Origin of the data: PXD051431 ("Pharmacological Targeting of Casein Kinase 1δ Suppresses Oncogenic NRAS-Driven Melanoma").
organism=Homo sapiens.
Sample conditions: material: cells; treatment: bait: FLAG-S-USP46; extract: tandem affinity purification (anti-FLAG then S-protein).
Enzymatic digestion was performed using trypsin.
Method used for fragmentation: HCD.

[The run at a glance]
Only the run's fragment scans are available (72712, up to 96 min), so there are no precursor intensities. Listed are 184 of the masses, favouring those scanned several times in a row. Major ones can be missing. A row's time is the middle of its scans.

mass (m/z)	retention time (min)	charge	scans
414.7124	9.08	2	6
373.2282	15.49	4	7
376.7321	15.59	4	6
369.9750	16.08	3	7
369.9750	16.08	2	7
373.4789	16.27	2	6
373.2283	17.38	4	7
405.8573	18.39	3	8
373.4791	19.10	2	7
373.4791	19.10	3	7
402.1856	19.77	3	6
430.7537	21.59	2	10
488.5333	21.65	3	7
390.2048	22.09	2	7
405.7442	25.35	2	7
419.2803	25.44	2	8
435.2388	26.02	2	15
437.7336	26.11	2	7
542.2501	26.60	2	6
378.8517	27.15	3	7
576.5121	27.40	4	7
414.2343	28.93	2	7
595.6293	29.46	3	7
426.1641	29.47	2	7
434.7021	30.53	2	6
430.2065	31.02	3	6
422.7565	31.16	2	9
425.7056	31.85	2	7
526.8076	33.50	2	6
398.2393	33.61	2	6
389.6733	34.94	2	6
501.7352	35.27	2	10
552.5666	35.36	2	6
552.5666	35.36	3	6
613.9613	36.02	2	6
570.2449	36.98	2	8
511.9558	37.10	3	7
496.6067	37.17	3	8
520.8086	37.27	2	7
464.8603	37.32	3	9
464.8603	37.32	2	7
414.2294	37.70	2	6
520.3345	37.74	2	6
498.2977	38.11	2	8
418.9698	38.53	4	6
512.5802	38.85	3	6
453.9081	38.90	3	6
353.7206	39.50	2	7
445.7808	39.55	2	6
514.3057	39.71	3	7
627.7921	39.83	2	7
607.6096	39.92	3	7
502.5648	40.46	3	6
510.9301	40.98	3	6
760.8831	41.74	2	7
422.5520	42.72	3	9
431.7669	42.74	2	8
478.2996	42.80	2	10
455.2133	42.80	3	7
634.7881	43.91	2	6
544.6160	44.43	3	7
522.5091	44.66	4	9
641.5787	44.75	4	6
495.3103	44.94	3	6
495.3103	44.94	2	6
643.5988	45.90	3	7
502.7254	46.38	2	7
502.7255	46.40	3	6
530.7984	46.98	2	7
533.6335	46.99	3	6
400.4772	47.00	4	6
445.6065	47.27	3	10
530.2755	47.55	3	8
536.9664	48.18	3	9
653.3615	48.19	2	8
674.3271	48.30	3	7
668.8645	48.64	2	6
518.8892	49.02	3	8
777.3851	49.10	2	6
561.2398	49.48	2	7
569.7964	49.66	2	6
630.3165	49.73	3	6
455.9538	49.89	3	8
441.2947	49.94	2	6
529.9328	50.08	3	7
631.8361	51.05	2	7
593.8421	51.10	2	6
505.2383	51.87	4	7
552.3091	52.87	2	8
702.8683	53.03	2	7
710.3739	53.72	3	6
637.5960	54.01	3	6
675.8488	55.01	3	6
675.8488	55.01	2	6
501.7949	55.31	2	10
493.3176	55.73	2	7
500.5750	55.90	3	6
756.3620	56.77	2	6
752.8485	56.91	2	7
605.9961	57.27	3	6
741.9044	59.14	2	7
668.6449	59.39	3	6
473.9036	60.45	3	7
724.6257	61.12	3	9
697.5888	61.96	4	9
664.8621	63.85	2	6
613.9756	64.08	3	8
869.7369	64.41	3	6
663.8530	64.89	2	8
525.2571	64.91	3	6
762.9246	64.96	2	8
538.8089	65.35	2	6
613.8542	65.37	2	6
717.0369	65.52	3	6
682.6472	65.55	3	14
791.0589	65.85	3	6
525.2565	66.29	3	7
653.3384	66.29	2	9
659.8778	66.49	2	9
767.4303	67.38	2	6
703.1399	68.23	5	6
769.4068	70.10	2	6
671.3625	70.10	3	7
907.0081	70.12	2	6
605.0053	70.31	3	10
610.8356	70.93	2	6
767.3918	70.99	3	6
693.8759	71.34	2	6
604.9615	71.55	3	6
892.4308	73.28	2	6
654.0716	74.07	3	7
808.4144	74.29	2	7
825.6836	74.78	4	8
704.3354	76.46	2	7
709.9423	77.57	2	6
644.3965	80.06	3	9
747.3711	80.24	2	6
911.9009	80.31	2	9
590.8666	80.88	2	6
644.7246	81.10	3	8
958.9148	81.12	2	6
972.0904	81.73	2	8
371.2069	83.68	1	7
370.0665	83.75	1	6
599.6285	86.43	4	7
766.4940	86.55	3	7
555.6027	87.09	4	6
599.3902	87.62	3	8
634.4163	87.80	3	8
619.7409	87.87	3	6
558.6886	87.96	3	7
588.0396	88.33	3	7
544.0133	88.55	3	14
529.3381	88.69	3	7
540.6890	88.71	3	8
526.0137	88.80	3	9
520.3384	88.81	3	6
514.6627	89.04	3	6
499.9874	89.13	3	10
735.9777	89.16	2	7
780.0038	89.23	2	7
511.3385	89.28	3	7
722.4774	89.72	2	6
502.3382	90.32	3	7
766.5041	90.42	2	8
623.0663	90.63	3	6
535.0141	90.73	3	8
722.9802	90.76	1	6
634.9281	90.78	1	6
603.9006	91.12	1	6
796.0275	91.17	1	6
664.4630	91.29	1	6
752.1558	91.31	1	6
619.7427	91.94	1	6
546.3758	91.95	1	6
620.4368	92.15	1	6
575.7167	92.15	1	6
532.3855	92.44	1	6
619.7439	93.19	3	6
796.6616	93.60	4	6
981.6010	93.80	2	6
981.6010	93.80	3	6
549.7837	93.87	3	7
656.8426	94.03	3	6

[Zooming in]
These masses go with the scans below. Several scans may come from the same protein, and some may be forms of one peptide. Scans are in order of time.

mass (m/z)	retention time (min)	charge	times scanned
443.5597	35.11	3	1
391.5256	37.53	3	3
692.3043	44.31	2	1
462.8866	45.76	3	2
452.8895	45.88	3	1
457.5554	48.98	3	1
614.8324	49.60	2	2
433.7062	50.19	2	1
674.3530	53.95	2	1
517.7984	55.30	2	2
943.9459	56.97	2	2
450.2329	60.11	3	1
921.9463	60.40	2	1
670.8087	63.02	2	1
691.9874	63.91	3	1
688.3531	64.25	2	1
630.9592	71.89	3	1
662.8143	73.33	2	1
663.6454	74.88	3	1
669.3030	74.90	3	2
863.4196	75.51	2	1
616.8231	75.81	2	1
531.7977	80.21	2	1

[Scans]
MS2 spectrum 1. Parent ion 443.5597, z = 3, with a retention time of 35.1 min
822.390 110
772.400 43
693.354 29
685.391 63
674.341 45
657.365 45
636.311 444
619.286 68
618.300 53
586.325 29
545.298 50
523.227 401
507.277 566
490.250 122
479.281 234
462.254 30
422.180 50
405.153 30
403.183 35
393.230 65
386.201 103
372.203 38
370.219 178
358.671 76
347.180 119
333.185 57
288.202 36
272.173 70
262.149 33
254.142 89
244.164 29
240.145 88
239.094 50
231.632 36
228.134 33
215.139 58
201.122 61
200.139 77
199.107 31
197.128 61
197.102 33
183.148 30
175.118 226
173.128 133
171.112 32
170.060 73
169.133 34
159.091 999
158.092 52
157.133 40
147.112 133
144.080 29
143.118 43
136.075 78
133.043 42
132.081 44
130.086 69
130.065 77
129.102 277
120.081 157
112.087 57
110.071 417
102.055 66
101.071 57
Peptide call: RVNHWLTC(+57.02)SR
Confidence: 99%
Marked peaks:
110.071 imm(H)
112.087 imm(R-NH3)
120.081 b2-NH3++
133.043 imm(C(cam))
158.092 y1-NH3+
159.091 imm(W)
175.118 y1+
197.128 LT-H2O internal
215.139 LT internal
254.142 b4++
262.149 y2+
347.180 b5++
370.219 b3+
403.183 y6-NH3++
405.153 y3-NH3+
422.180 y3+
479.281 a4+
490.250 b4-NH3+
507.277 b4+
523.227 y4+
618.300 y5-H2O+
619.286 y5-NH3+
636.311 y5+
693.354 b5+
822.390 y6+

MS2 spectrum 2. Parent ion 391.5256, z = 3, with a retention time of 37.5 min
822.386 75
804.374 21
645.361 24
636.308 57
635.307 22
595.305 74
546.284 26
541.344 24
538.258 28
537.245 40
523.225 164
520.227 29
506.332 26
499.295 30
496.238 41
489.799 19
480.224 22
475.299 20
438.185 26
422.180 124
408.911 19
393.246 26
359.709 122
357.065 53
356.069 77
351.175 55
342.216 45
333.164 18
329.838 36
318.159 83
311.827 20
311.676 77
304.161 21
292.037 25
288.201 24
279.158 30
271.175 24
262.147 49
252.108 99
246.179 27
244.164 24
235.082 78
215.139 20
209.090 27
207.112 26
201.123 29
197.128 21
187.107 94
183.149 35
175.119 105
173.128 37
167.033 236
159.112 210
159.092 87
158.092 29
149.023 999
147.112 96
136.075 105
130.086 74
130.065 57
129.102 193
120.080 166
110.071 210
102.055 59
Relative to scan 1, this peptide measures about 156.10 Da lighter. Recurring here: that scan's y1+, y2+, y3+, y4+, y5+ and y6+. Moved by the same mass: scan 1's b4+ to 351.175 (b3+ here).
Peptide call: VNHWLTC(+57.02)SR
Confidence: 99%
Marked peaks:
110.071 imm(H)
158.092 y1-NH3+
159.092 imm(W)
175.119 y1+
262.147 y2+
333.164 b3-H2O+
351.175 b3+
422.180 y3+
438.185 NHW internal
480.224 y7++
520.227 b4-NH3+
523.225 y4+
537.245 y8++
636.308 y5+
804.374 y6-H2O+
822.386 y6+

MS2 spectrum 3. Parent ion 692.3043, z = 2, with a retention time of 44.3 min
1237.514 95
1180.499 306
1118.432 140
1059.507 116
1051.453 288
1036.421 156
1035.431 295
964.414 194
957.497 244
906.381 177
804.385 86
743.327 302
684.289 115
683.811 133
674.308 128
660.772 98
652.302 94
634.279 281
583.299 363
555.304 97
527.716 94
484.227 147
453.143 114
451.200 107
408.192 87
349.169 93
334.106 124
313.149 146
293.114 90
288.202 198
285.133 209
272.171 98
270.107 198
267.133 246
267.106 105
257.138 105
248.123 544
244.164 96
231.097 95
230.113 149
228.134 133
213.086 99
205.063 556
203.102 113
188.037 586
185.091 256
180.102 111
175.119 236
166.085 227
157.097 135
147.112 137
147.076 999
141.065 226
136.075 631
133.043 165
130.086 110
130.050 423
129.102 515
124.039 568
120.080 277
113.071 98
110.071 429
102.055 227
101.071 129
Peptide call: HFAGAVC(+57.02)YETTQ
Confidence: 99%
Marked peaks:
101.071 imm(Q)
102.055 imm(E)
110.071 imm(H)
120.080 imm(F)
130.050 y1-NH3+
133.043 imm(C(cam))
136.075 imm(Y)
147.076 y1+
228.134 GAV internal
230.113 y2-H2O+
231.097 y2-NH3+
248.123 y2+
257.138 a2+
285.133 b2+
349.169 y3+
453.143 C(+57.02)YE internal
484.227 b5+
555.304 a6+
583.299 b6+
743.327 b7+
906.381 b8+
1035.431 b9+
1237.514 b11+

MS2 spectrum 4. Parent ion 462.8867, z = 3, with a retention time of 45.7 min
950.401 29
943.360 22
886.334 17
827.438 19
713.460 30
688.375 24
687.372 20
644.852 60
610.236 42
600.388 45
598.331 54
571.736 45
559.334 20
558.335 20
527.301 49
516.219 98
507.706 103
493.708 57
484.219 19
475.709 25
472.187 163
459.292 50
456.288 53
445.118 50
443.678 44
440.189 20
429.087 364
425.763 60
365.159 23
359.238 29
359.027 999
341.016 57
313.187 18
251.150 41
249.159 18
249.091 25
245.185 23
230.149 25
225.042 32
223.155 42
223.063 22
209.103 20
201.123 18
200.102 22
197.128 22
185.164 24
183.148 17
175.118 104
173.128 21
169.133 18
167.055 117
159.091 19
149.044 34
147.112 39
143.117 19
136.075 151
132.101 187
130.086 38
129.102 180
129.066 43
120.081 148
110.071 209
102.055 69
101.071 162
Peptide call: M(+15.99)TSHHFEGAQIL
Confidence: 99%
Marked peaks:
101.071 imm(Q)
102.055 imm(E)
110.071 imm(H)
120.081 imm(F)
132.101 y1+
245.185 y2+
249.091 b2+
313.187 AQI internal
443.678 b7++
472.187 b8++
507.706 b9++
571.736 b10++
610.236 b5+
943.360 b8+
950.401 b9-CH4SO+

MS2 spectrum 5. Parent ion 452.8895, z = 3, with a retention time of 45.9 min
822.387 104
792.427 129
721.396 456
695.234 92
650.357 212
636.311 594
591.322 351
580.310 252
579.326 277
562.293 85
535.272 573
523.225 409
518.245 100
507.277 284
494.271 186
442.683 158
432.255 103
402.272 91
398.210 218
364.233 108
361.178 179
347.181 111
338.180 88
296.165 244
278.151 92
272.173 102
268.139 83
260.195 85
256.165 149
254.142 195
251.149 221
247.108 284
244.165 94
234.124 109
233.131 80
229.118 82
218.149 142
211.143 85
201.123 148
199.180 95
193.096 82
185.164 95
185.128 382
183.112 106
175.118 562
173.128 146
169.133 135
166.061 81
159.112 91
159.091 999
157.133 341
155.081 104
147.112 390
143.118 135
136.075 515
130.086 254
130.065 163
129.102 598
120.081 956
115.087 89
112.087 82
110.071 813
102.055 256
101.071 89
Compared with scan 1, the neutral mass is about 27.99 Da heavier. Recurring here: scan 1's y1+, y4+, y5+ and y6+. Moved by the same mass, divided by the ion's charge: scan 1's b3+ to 398.210, b4+ to 535.272, b4++ to 268.139, b5++ to 361.178.
Peptide call: (+27.99)-RVNHWLTC(+57.02)SR
Confidence: 70%
Marked peaks:
110.071 imm(H)
112.087 imm(R-NH3)
159.091 imm(W)
175.118 y1+
268.139 b4++
361.178 b5++
398.210 b3+
507.277 a4+
518.245 b4-NH3+
523.225 y4+
535.272 b4+
636.311 y5+
822.387 y6+

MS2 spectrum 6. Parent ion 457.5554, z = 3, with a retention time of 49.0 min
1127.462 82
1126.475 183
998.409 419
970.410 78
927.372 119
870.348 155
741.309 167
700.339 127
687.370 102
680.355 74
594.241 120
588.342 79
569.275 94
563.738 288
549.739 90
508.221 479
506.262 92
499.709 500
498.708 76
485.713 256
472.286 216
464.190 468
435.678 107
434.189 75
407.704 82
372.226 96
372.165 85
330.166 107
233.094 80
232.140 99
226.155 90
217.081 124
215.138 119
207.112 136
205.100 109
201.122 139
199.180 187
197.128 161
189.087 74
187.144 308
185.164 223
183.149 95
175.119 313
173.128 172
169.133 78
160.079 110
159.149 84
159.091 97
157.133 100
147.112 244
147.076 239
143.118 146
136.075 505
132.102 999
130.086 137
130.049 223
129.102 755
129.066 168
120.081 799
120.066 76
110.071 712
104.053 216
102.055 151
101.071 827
Relative to scan 4, the neutral mass is about 15.99 Da lighter. The peaks in common include scan 4's y1+. Shifted by that mass, divided by the ion's charge: scan 4's b2+ to 233.094, b5+ to 594.241, b7++ to 435.678, b8+ to 927.372, b8++ to 464.190.
Peptide call: MTSHHFEGAQIL
Confidence: 99%
Marked peaks:
101.071 imm(Q)
102.055 imm(E)
104.053 imm(M)
110.071 imm(H)
120.081 imm(F)
132.102 y1+
205.100 a2+
233.094 b2+
435.678 b7++
464.190 b8++
499.709 b9++
563.738 b10++
594.241 b5+
741.309 b6+
870.348 b7+
927.372 b8+
970.410 a9+
998.409 b9+
1126.475 b10+

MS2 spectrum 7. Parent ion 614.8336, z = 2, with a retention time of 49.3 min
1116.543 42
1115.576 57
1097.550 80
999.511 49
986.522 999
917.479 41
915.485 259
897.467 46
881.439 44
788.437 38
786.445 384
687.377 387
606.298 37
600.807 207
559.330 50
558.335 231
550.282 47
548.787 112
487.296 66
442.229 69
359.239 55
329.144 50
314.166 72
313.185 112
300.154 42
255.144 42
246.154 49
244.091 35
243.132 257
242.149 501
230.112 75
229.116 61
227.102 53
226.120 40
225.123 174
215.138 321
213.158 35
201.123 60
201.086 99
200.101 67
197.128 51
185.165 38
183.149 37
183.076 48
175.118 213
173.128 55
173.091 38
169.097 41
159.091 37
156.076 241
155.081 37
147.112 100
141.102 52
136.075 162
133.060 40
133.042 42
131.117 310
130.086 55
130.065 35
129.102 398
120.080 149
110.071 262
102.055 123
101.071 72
Peptide call: IQAEVEAQLAR isolated at M+1
Confidence: 90%
Marked peaks:
101.071 imm(Q)
102.055 imm(E)
173.091 AE-CO internal
175.118 y1+
183.076 AE-H2O internal
200.101 QA internal
201.086 AE internal
201.123 EV-CO internal
225.123 b2-NH3+
229.116 EV internal
242.149 b2+
246.154 y2+
300.154 AEV internal
313.185 b3+
329.144 QAE internal
359.239 y3+
442.229 b4+
487.296 y4+
548.787 y10-H2O++
558.335 y5+
687.377 y6+
786.445 y7+
897.467 y8-H2O+
915.485 y8+
986.522 y9+
1097.550 y10-NH3+

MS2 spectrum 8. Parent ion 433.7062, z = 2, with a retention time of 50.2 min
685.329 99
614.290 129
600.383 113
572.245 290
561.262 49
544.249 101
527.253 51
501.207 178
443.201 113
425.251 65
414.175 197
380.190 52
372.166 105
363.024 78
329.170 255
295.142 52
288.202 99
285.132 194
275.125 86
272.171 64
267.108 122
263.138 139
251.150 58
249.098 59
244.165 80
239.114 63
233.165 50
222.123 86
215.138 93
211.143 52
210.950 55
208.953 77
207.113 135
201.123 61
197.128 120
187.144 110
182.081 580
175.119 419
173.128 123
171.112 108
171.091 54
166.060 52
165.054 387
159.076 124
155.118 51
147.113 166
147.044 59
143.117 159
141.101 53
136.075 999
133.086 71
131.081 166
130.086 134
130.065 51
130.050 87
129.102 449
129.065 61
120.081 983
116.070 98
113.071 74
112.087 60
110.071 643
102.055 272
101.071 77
Peptide call: ASFHELY
Confidence: 95%
Marked peaks:
102.055 imm(E)
110.071 imm(H)
120.081 imm(F)
131.081 a2+
136.075 imm(Y)
159.076 b2+
182.081 y1+
372.166 SFH internal
380.190 HEL internal
414.175 FHE internal
443.201 b4+
501.207 SFHE internal
544.249 a5+
561.262 y4+
572.245 b5+
685.329 b6+

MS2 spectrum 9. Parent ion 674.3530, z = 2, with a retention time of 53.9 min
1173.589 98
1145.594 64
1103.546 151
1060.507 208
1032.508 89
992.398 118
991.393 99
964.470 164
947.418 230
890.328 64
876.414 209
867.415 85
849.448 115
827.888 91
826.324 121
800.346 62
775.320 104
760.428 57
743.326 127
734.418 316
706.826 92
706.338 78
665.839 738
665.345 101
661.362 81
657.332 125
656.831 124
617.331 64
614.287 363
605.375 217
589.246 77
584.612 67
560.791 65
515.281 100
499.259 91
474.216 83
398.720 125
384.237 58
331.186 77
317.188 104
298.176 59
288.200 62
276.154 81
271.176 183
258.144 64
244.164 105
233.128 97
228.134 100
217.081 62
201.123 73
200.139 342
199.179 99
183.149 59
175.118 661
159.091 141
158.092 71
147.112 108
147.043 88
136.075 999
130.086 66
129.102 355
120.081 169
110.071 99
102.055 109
Peptide call: NIRDDEGFIIR
Confidence: 99%
Marked peaks:
102.055 imm(E)
120.081 imm(F)
158.092 y1-NH3+
175.118 y1+
200.139 a2+
228.134 b2+
271.176 y2-NH3+
288.200 y2+
384.237 b3+
474.216 b8++
499.259 b4+
560.791 y9++
605.375 y5+
614.287 b5+
617.331 y10++
665.345 parent-H2O++
665.839 parent-NH3++
734.418 y6+
743.326 b6+
800.346 b7+
849.448 y7+
947.418 b8+
964.470 y8+
1032.508 a9+
1060.507 b9+
1103.546 y9-NH3+
1145.594 a10+
1173.589 b10+

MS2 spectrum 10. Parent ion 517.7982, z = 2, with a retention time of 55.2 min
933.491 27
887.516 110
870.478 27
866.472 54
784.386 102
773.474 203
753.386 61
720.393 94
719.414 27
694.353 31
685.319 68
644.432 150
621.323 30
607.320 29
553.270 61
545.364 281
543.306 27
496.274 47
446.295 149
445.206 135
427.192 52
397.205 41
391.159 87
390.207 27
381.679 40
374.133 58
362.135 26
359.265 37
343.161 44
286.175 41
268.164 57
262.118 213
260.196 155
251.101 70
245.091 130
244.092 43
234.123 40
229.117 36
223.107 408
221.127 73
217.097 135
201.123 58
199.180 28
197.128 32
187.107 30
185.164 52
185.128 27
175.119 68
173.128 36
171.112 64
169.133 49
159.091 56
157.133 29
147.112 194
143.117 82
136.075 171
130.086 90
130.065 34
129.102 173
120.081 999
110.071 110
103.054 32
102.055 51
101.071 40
Peptide call: FNEVVSVLK
Confidence: 99%
Marked peaks:
102.055 imm(E)
120.081 imm(F)
129.102 y1-H2O+
130.086 y1-NH3+
147.112 y1+
187.107 VS internal
201.123 EV-CO internal
229.117 EV internal
234.123 a2+
244.092 NE internal
245.091 b2-NH3+
260.196 y2+
262.118 b2+
268.164 VVS-H2O internal
286.175 VVS internal
343.161 NEV internal
359.265 y3+
374.133 b3-NH3+
391.159 b3+
446.295 y4+
545.364 y5+
644.432 y6+
773.474 y7+
887.516 y8+

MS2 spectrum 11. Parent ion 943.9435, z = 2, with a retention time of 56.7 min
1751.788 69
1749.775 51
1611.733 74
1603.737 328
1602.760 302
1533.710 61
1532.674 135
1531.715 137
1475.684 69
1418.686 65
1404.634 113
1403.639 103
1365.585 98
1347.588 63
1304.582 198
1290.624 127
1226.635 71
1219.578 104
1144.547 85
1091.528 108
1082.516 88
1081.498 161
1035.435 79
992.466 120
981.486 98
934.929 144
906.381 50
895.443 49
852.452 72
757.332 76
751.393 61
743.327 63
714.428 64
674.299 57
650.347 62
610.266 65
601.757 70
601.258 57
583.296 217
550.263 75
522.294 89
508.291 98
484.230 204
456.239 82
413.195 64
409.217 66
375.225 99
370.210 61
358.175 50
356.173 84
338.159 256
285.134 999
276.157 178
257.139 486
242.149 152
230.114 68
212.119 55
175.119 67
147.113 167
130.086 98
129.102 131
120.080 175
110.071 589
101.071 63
Relative to scan 3, this peptide measures about 503.28 Da heavier. The peaks in common include scan 3's b2+, b5+, b6+, b7+, b8+ and b9+. Shifted by that mass: scan 3's y1+ to 650.347 (y5+ here), y2+ to 751.393 (y6+ here), y3+ to 852.452 (y7+ here).
Peptide call: HFAGAVC(+57.02)YETTQFVEK
Confidence: 99%
Marked peaks:
101.071 imm(Q)
110.071 imm(H)
120.080 imm(F)
129.102 y1-H2O+
130.086 y1-NH3+
147.113 y1+
230.114 TQ internal
257.139 a2+
276.157 y2+
285.134 b2+
338.159 b3-H2O+
356.173 b3+
375.225 y3+
413.195 b4+
484.230 b5+
522.294 y4+
583.296 b6+
610.266 b11-H2O++
650.347 y5+
674.299 b12-H2O++
743.327 b7+
751.393 y6+
852.452 y7+
906.381 b8+
934.929 parent-H2O++
981.486 y8+
1035.435 b9+
1144.547 y9+
1304.582 y10+
1347.588 b12-H2O+
1365.585 b12+
1403.639 y11+
1404.634 y11+ M+1
1531.715 y13+
1602.760 y14+
1611.733 b14+

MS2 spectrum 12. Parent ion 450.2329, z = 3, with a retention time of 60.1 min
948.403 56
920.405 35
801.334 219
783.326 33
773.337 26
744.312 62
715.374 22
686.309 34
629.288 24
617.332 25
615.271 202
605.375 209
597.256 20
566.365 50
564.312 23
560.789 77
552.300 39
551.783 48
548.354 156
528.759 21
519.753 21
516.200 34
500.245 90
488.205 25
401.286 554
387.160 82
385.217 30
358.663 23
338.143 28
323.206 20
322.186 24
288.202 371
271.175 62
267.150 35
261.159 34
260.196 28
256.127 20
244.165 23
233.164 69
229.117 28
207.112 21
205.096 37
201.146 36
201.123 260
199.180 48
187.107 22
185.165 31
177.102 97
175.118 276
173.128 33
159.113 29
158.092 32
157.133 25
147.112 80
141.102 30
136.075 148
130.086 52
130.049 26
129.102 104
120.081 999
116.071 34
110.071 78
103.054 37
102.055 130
Against scan 9, the neutral mass is about 0.99 Da heavier. Recurring here: scan 9's y1+, y2+, y5+, y9++ and y10++. Moved by the same mass: scan 9's b2+ to 229.117, b3+ to 385.217, b4+ to 500.245, b5+ to 615.271, b6+ to 744.312.
Peptide call: N(+0.98)IRDDEGFIIR
Confidence: 99%
Marked peaks:
102.055 imm(E)
120.081 imm(F)
158.092 y1-NH3+
175.118 y1+
177.102 GF-CO internal
201.123 a2+
201.146 y3++
205.096 GF internal
229.117 b2+
233.164 FI-CO internal
261.159 FI internal
271.175 y2-NH3+
288.202 y2+
385.217 b3+
387.160 RDD internal
401.286 y3+
500.245 b4+
516.200 RDDE internal
548.354 y4+
551.783 y9-H2O++
560.789 y9++
597.256 b5-H2O+
605.375 y5+
615.271 b5+
617.332 y10++
744.312 b6+
773.337 a7+
783.326 b7-H2O+
801.334 b7+
920.405 a8+
948.403 b8+

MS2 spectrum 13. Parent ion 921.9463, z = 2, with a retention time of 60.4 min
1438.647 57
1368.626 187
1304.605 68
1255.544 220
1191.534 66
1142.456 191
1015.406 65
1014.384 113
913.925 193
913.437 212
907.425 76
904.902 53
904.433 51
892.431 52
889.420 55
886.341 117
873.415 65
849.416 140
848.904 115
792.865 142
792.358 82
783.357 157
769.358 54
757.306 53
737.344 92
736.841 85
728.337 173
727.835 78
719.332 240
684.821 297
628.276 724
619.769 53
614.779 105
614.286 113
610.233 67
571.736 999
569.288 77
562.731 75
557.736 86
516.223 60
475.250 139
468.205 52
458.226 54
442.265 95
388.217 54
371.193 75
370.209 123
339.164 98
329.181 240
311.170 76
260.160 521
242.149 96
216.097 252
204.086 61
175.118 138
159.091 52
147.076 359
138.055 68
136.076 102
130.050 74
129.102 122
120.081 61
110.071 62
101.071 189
Peptide call: M(+15.99)TSHHFEGAQILSQLQ
Confidence: 95%
Marked peaks:
101.071 imm(Q)
110.071 imm(H)
120.081 imm(F)
130.050 y1-NH3+
147.076 y1+
216.097 SQ internal
242.149 y2-H2O+
260.160 y2+
311.170 LSQ-H2O internal
329.181 LSQ internal
370.209 y3-H2O+
371.193 y3-NH3+
388.217 y3+
442.265 QILS internal
458.226 y4-NH3+
475.250 y4+
562.731 b10-H2O++
571.736 b10++
610.233 b5+
619.769 b11-NH3++
628.276 b11++
684.821 b12++
719.332 b13-H2O++
728.337 b13++
757.306 b6+
783.357 b14-H2O++
792.358 b14++
792.865 b14++ M+1
848.904 b15++
886.341 b7+
913.437 parent-NH3++
1014.384 b9+
1142.456 b10+
1255.544 b11+
1368.626 b12+
1438.647 b13-NH3+

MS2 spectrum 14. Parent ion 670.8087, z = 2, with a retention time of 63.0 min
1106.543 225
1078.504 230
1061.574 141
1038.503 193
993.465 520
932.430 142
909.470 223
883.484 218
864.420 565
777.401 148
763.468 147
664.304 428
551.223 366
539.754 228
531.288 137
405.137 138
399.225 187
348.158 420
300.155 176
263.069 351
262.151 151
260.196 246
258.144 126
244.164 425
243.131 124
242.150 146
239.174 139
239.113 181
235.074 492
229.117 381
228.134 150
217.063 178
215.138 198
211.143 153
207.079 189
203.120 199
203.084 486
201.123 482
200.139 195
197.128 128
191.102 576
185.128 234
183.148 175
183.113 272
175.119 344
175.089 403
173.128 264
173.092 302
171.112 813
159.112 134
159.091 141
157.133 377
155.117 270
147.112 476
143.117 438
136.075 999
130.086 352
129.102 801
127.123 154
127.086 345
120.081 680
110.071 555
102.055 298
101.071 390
Peptide call: M(+15.99)SLESLIC(+57.02)ESR
Confidence: 99%
Marked peaks:
102.055 imm(E)
175.119 y1+
207.079 a2+
217.063 b2-H2O+
235.074 b2+
262.151 y2+
348.158 b3+
551.223 y4+
664.304 y5+
864.420 y7+
932.430 b8-H2O+
993.465 y8+
1106.543 y9+

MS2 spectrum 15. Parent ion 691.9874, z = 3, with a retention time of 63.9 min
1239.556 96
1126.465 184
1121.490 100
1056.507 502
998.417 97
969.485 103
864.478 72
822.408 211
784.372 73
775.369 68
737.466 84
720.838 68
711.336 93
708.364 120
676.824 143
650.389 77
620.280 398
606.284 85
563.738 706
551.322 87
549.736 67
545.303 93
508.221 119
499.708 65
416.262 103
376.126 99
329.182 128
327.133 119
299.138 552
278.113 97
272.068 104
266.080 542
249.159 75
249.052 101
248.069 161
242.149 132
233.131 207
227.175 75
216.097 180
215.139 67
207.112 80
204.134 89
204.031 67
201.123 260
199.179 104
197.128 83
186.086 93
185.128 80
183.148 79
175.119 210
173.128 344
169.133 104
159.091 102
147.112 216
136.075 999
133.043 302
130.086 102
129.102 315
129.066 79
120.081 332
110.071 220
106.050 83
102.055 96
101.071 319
Against scan 6, this peptide measures about 703.30 Da heavier. Shared peaks include that scan's b9+, b9++, b10+ and b10++.
Peptide call: MTSHHFEGAQILSQLQC(+57.02)S
Confidence: 90%
Marked peaks:
101.071 imm(Q)
102.055 imm(E)
106.050 y1+
110.071 imm(H)
120.081 imm(F)
133.043 imm(C(cam))
248.069 y2-H2O+
266.080 y2+
329.182 LSQ internal
376.126 y3-H2O+
499.708 b9++
563.738 b10++
620.280 b11++
676.824 b12++
711.336 b13-H2O++
775.369 b14-H2O++
784.372 b14++
998.417 b9+
1126.465 b10+
1239.556 b11+

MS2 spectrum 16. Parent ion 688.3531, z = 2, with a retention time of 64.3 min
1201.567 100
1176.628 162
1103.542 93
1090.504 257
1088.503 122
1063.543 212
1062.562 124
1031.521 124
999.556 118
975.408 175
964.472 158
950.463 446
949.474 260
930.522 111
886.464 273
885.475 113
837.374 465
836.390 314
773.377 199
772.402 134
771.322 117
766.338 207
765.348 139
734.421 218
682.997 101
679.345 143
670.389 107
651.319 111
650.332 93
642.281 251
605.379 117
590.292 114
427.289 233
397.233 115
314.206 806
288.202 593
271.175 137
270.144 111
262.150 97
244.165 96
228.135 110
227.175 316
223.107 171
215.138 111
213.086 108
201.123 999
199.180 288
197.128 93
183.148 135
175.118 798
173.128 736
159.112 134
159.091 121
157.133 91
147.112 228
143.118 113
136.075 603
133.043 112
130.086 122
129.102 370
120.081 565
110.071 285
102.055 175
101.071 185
Compared with scan 9, the neutral mass is about 28.00 Da heavier. Recurring here: scan 9's y1+, y2+, y5+, y6+ and y8+. Shifted by that mass: that scan's b5+ to 642.281, b6+ to 771.322, b8+ to 975.408, b9+ to 1088.503, b10+ to 1201.567.
Peptide call: (+27.99)-NIRDDEGFIIR
Confidence: 50%
Marked peaks:
102.055 imm(E)
120.081 imm(F)
175.118 y1+
228.135 a2+
271.175 y2-NH3+
288.202 y2+
605.379 y5+
642.281 b5+
679.345 parent-H2O++
734.421 y6+
771.322 b6+
964.472 y8+
975.408 b8+
1088.503 b9+
1103.542 y9-NH3+
1201.567 b10+

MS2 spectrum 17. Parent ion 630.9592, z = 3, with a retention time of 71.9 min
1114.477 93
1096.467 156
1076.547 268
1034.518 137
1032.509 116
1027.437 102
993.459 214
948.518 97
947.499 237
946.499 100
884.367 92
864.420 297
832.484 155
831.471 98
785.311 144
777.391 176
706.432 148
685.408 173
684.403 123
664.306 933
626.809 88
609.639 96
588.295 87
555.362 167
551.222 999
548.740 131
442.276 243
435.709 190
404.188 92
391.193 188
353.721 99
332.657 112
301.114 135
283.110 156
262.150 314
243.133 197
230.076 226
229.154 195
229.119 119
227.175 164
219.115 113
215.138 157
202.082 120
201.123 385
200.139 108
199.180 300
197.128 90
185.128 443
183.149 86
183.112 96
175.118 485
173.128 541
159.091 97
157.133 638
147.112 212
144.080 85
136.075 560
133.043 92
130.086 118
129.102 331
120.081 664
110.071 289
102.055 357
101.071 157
Relative to scan 14, this peptide measures about 550.25 Da heavier. Shared peaks include that scan's y1+, y2+, y4+, y5+, y7+ and y8+.
Peptide call: NDALHM(+15.99)SLESLIC(+57.02)ESR
Confidence: 99%
Marked peaks:
102.055 imm(E)
110.071 imm(H)
133.043 imm(C(cam))
175.118 y1+
202.082 a2+
230.076 b2+
262.150 y2+
301.114 b3+
332.657 y5++
391.193 y3+
548.740 b10-H2O++
551.222 y4+
588.295 y10-H2O++
664.306 y5+
777.391 y6+
864.420 y7+
993.459 y8+
1027.437 b9+
1096.467 b10-H2O+
1114.477 b10+

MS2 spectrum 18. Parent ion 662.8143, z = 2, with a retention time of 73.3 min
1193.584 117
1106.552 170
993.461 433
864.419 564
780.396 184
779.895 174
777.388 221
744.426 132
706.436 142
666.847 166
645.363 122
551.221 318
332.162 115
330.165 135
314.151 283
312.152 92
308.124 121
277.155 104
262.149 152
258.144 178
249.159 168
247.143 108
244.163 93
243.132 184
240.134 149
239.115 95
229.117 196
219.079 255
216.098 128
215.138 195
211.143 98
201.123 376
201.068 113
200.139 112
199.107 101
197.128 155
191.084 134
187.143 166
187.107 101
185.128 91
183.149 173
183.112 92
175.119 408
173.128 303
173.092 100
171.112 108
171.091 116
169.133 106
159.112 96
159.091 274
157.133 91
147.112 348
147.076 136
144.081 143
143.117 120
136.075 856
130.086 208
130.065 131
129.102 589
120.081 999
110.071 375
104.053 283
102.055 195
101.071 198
Relative to scan 14, the neutral mass is about 15.99 Da lighter. Shared peaks include that scan's y1+, y2+, y4+, y7+, y8+ and y9+. Moved by the same mass: that scan's b2+ to 219.079, b3+ to 332.162.
Peptide call: MSLESLIC(+57.02)ESR
Confidence: 99%
Marked peaks:
102.055 imm(E)
104.053 imm(M)
175.119 y1+
191.084 a2+
201.068 b2-H2O+
219.079 b2+
262.149 y2+
312.152 SLE-H2O internal
314.151 b3-H2O+
330.165 SLE internal
332.162 b3+
551.221 y4+
777.388 y6+
864.419 y7+
993.461 y8+
1106.552 y9+
1193.584 y10+

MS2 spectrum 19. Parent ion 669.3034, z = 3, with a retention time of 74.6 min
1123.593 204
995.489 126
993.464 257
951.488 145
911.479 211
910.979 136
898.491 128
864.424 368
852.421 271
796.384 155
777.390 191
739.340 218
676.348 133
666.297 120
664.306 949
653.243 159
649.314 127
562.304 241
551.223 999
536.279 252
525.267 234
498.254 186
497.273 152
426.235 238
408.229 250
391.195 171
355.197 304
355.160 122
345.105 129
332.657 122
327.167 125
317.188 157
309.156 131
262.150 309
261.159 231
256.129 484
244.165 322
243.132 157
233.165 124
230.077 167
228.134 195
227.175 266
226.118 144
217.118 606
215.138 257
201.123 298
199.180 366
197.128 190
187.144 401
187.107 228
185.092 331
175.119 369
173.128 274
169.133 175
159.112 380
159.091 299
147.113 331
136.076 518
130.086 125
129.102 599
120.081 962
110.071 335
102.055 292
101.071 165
Relative to scan 17, the neutral mass is about 115.03 Da heavier. Shared peaks include scan 17's y2+, y3+, y4+, y5+, y5++, y6+, y7+ and y8+. Moved by the same mass: scan 17's b2+ to 345.105 (b3+ here).
Peptide call: N(+0.98)NDALHM(+15.99)SLESLIC(+57.02)ESR
Confidence: 55%
Alternatives: NN(+0.98)DALHM(+15.99)SLESLIC(+57.02)ESR, probability 40%
Too few site-determining ions to place the modification firmly.
Marked peaks for the leading candidate:
102.055 imm(E)
110.071 imm(H)
175.119 y1+
230.077 b2+
262.150 y2+
332.657 y5++
345.105 b3+
391.195 y3+
551.223 y4+
664.306 y5+
739.340 y12++
777.390 y6+
864.424 y7+
993.464 y8+

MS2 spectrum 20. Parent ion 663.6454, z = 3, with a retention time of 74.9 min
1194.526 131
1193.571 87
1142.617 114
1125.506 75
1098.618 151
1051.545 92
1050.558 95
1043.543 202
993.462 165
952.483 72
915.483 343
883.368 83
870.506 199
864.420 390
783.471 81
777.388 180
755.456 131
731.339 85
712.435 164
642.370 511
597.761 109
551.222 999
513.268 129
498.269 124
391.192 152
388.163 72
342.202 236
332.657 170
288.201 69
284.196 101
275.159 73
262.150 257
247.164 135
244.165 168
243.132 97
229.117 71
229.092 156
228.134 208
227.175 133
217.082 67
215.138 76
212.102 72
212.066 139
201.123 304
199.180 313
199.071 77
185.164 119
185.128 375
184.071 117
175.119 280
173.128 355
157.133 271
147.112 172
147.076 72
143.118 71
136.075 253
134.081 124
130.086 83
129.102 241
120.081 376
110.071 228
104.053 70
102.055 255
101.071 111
Against scan 18, the neutral mass is about 664.30 Da heavier. Shared peaks include that scan's y1+, y2+, y4+, y6+, y7+, y8+ and y10+. Moved by the same mass: that scan's b2+ to 883.368 (b8+ here).
Peptide call: NNDALHMSLESLIC(+57.02)ESR
Confidence: 99%
Marked peaks:
102.055 imm(E)
104.053 imm(M)
110.071 imm(H)
175.119 y1+
212.066 b2-NH3+
229.092 b2+
262.150 y2+
332.657 y5++
391.192 y3+
551.222 y4+
597.761 b11-H2O++
731.339 y12++
777.388 y6+
864.420 y7+
883.368 b8+
993.462 y8+
1125.506 b10+
1193.571 y10+
1194.526 b11-H2O+

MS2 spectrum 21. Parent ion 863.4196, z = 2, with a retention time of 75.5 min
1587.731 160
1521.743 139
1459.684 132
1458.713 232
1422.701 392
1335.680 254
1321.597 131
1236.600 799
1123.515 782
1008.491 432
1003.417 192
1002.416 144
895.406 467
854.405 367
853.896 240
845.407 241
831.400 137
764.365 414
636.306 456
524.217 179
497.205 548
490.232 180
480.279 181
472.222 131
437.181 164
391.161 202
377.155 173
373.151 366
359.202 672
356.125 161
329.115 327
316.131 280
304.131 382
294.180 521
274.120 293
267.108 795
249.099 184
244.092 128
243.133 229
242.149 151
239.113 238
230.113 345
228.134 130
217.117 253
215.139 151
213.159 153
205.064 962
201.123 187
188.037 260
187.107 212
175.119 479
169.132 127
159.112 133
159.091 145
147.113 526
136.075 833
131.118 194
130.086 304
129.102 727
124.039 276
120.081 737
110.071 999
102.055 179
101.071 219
Peptide call: GM(+15.99)VSVLDLMQGGYPSR
Confidence: 99%
Marked peaks:
101.071 imm(Q)
136.075 imm(Y)
159.112 VS-CO internal
175.119 y1+
187.107 VS internal
205.064 b2+
213.159 VL internal
304.131 b3+
359.202 y3+
373.151 b4-H2O+
391.161 b4+
472.222 b5-H2O+
490.232 b5+
636.306 y6+
764.365 y7+
854.405 parent-H2O++
895.406 y8+
1008.491 y9+
1123.515 y10+
1236.600 y11+
1335.680 y12+
1422.701 y13+

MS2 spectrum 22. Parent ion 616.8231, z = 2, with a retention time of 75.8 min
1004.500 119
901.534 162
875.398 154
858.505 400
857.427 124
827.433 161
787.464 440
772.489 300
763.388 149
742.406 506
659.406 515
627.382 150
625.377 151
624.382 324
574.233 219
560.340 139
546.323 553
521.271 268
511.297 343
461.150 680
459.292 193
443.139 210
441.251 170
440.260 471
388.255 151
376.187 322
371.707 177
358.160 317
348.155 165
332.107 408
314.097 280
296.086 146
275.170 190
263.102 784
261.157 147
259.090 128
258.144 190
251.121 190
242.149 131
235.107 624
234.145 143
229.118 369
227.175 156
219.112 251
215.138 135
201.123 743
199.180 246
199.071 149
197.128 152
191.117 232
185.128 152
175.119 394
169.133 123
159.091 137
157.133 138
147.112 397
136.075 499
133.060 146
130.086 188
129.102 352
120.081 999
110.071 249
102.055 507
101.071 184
Peptide call: (+27.99)-SSEELLSALQK
Confidence: 90%
Marked peaks:
101.071 imm(Q)
102.055 imm(E)
129.102 y1-H2O+
130.086 y1-NH3+
147.112 y1+
258.144 y2-NH3+
275.170 y2+
314.097 b3-H2O+
332.107 b3+
388.255 y3+
443.139 b4-H2O+
459.292 y4+
461.150 b4+
546.323 y5+
574.233 b5+
659.406 y6+
772.489 y7+
901.534 y8+

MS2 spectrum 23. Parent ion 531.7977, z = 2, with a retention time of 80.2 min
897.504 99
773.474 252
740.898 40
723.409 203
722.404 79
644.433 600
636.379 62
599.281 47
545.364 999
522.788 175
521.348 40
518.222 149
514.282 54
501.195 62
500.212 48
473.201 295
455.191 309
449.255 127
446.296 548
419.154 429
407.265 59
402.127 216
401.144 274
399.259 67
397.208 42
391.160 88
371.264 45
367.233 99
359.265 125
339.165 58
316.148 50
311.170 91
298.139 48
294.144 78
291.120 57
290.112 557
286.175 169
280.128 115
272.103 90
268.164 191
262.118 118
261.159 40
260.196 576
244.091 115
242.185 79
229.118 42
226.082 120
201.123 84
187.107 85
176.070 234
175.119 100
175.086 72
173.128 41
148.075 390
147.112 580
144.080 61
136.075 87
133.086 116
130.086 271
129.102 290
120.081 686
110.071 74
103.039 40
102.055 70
Relative to scan 10, this peptide measures about 28.00 Da heavier. Recurring here: that scan's y1+, y2+, y3+, y4+, y5+, y6+ and y7+. Moved by the same mass: that scan's b2+ to 290.112, b3+ to 419.154.
Peptide call: (+27.99)-FNEVVSVLK
Confidence: 85%
Marked peaks:
102.055 imm(E)
120.081 imm(F)
129.102 y1-H2O+
130.086 y1-NH3+
147.112 y1+
148.075 a1+
176.070 b1+
187.107 VS internal
201.123 EV-CO internal
226.082 NE-H2O internal
229.118 EV internal
242.185 y2-H2O+
244.091 NE internal
260.196 y2+
262.118 a2+
268.164 VVS-H2O internal
272.103 b2-H2O+
286.175 VVS internal
290.112 b2+
359.265 y3+
391.160 a3+
399.259 VSVL internal
401.144 b3-H2O+
402.127 b3-NH3+
419.154 b3+
446.296 y4+
500.212 b4-H2O+
501.195 b4-NH3+
518.222 b4+
522.788 parent-H2O++
545.364 y5+
599.281 b5-H2O+
644.433 y6+
773.474 y7+

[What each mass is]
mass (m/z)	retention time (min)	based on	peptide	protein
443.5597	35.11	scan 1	RVNHWLTC(+57.02)SR	MYO6
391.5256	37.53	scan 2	VNHWLTC(+57.02)SR	MYO6
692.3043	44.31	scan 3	HFAGAVC(+57.02)YETTQ	MYO6
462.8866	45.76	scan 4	M(+15.99)TSHHFEGAQIL	MYO6
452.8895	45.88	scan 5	(+27.99)-RVNHWLTC(+57.02)SR (uncertain)	MYO6, if the peptide is right
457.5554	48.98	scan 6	MTSHHFEGAQIL	MYO6
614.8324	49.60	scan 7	IQAEVEAQLAR isolated at M+1	MYO6
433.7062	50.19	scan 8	ASFHELY	MYO6
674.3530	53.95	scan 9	NIRDDEGFIIR	MYO6
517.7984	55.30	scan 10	FNEVVSVLK	MYO6
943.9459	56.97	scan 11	HFAGAVC(+57.02)YETTQFVEK	MYO6
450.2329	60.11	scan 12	N(+0.98)IRDDEGFIIR	MYO6
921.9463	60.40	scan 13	M(+15.99)TSHHFEGAQILSQLQ	MYO6
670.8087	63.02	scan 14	M(+15.99)SLESLIC(+57.02)ESR	MYO6
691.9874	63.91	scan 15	MTSHHFEGAQILSQLQC(+57.02)S	MYO6
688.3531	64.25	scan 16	(+27.99)-NIRDDEGFIIR (uncertain)	MYO6, if the peptide is right
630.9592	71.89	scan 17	NDALHM(+15.99)SLESLIC(+57.02)ESR	MYO6
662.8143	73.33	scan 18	MSLESLIC(+57.02)ESR	MYO6
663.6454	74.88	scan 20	NNDALHMSLESLIC(+57.02)ESR	MYO6
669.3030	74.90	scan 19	N(+0.98)NDALHM(+15.99)SLESLIC(+57.02)ESR (site uncertain)	MYO6
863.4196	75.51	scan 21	GM(+15.99)VSVLDLMQGGYPSR	MYO6
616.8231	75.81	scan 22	(+27.99)-SSEELLSALQK	MYO6
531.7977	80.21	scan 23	(+27.99)-FNEVVSVLK	MYO6

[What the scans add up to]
- Scans 1, 2, 3, 4, 6, 7, 8, 9, 10, 11, 12, 13, 14, 15, 17, 18, 19, 20, 21, 22 and 23: 16 peptides of Unconventional myosin-VI (MYO6, Q9UM54). These scans cover residues 570-613, 675-715, 783-792, 853-861, 905-915 and 981-991 of its 1294 residues. Scans 5 and 16 may belong here too.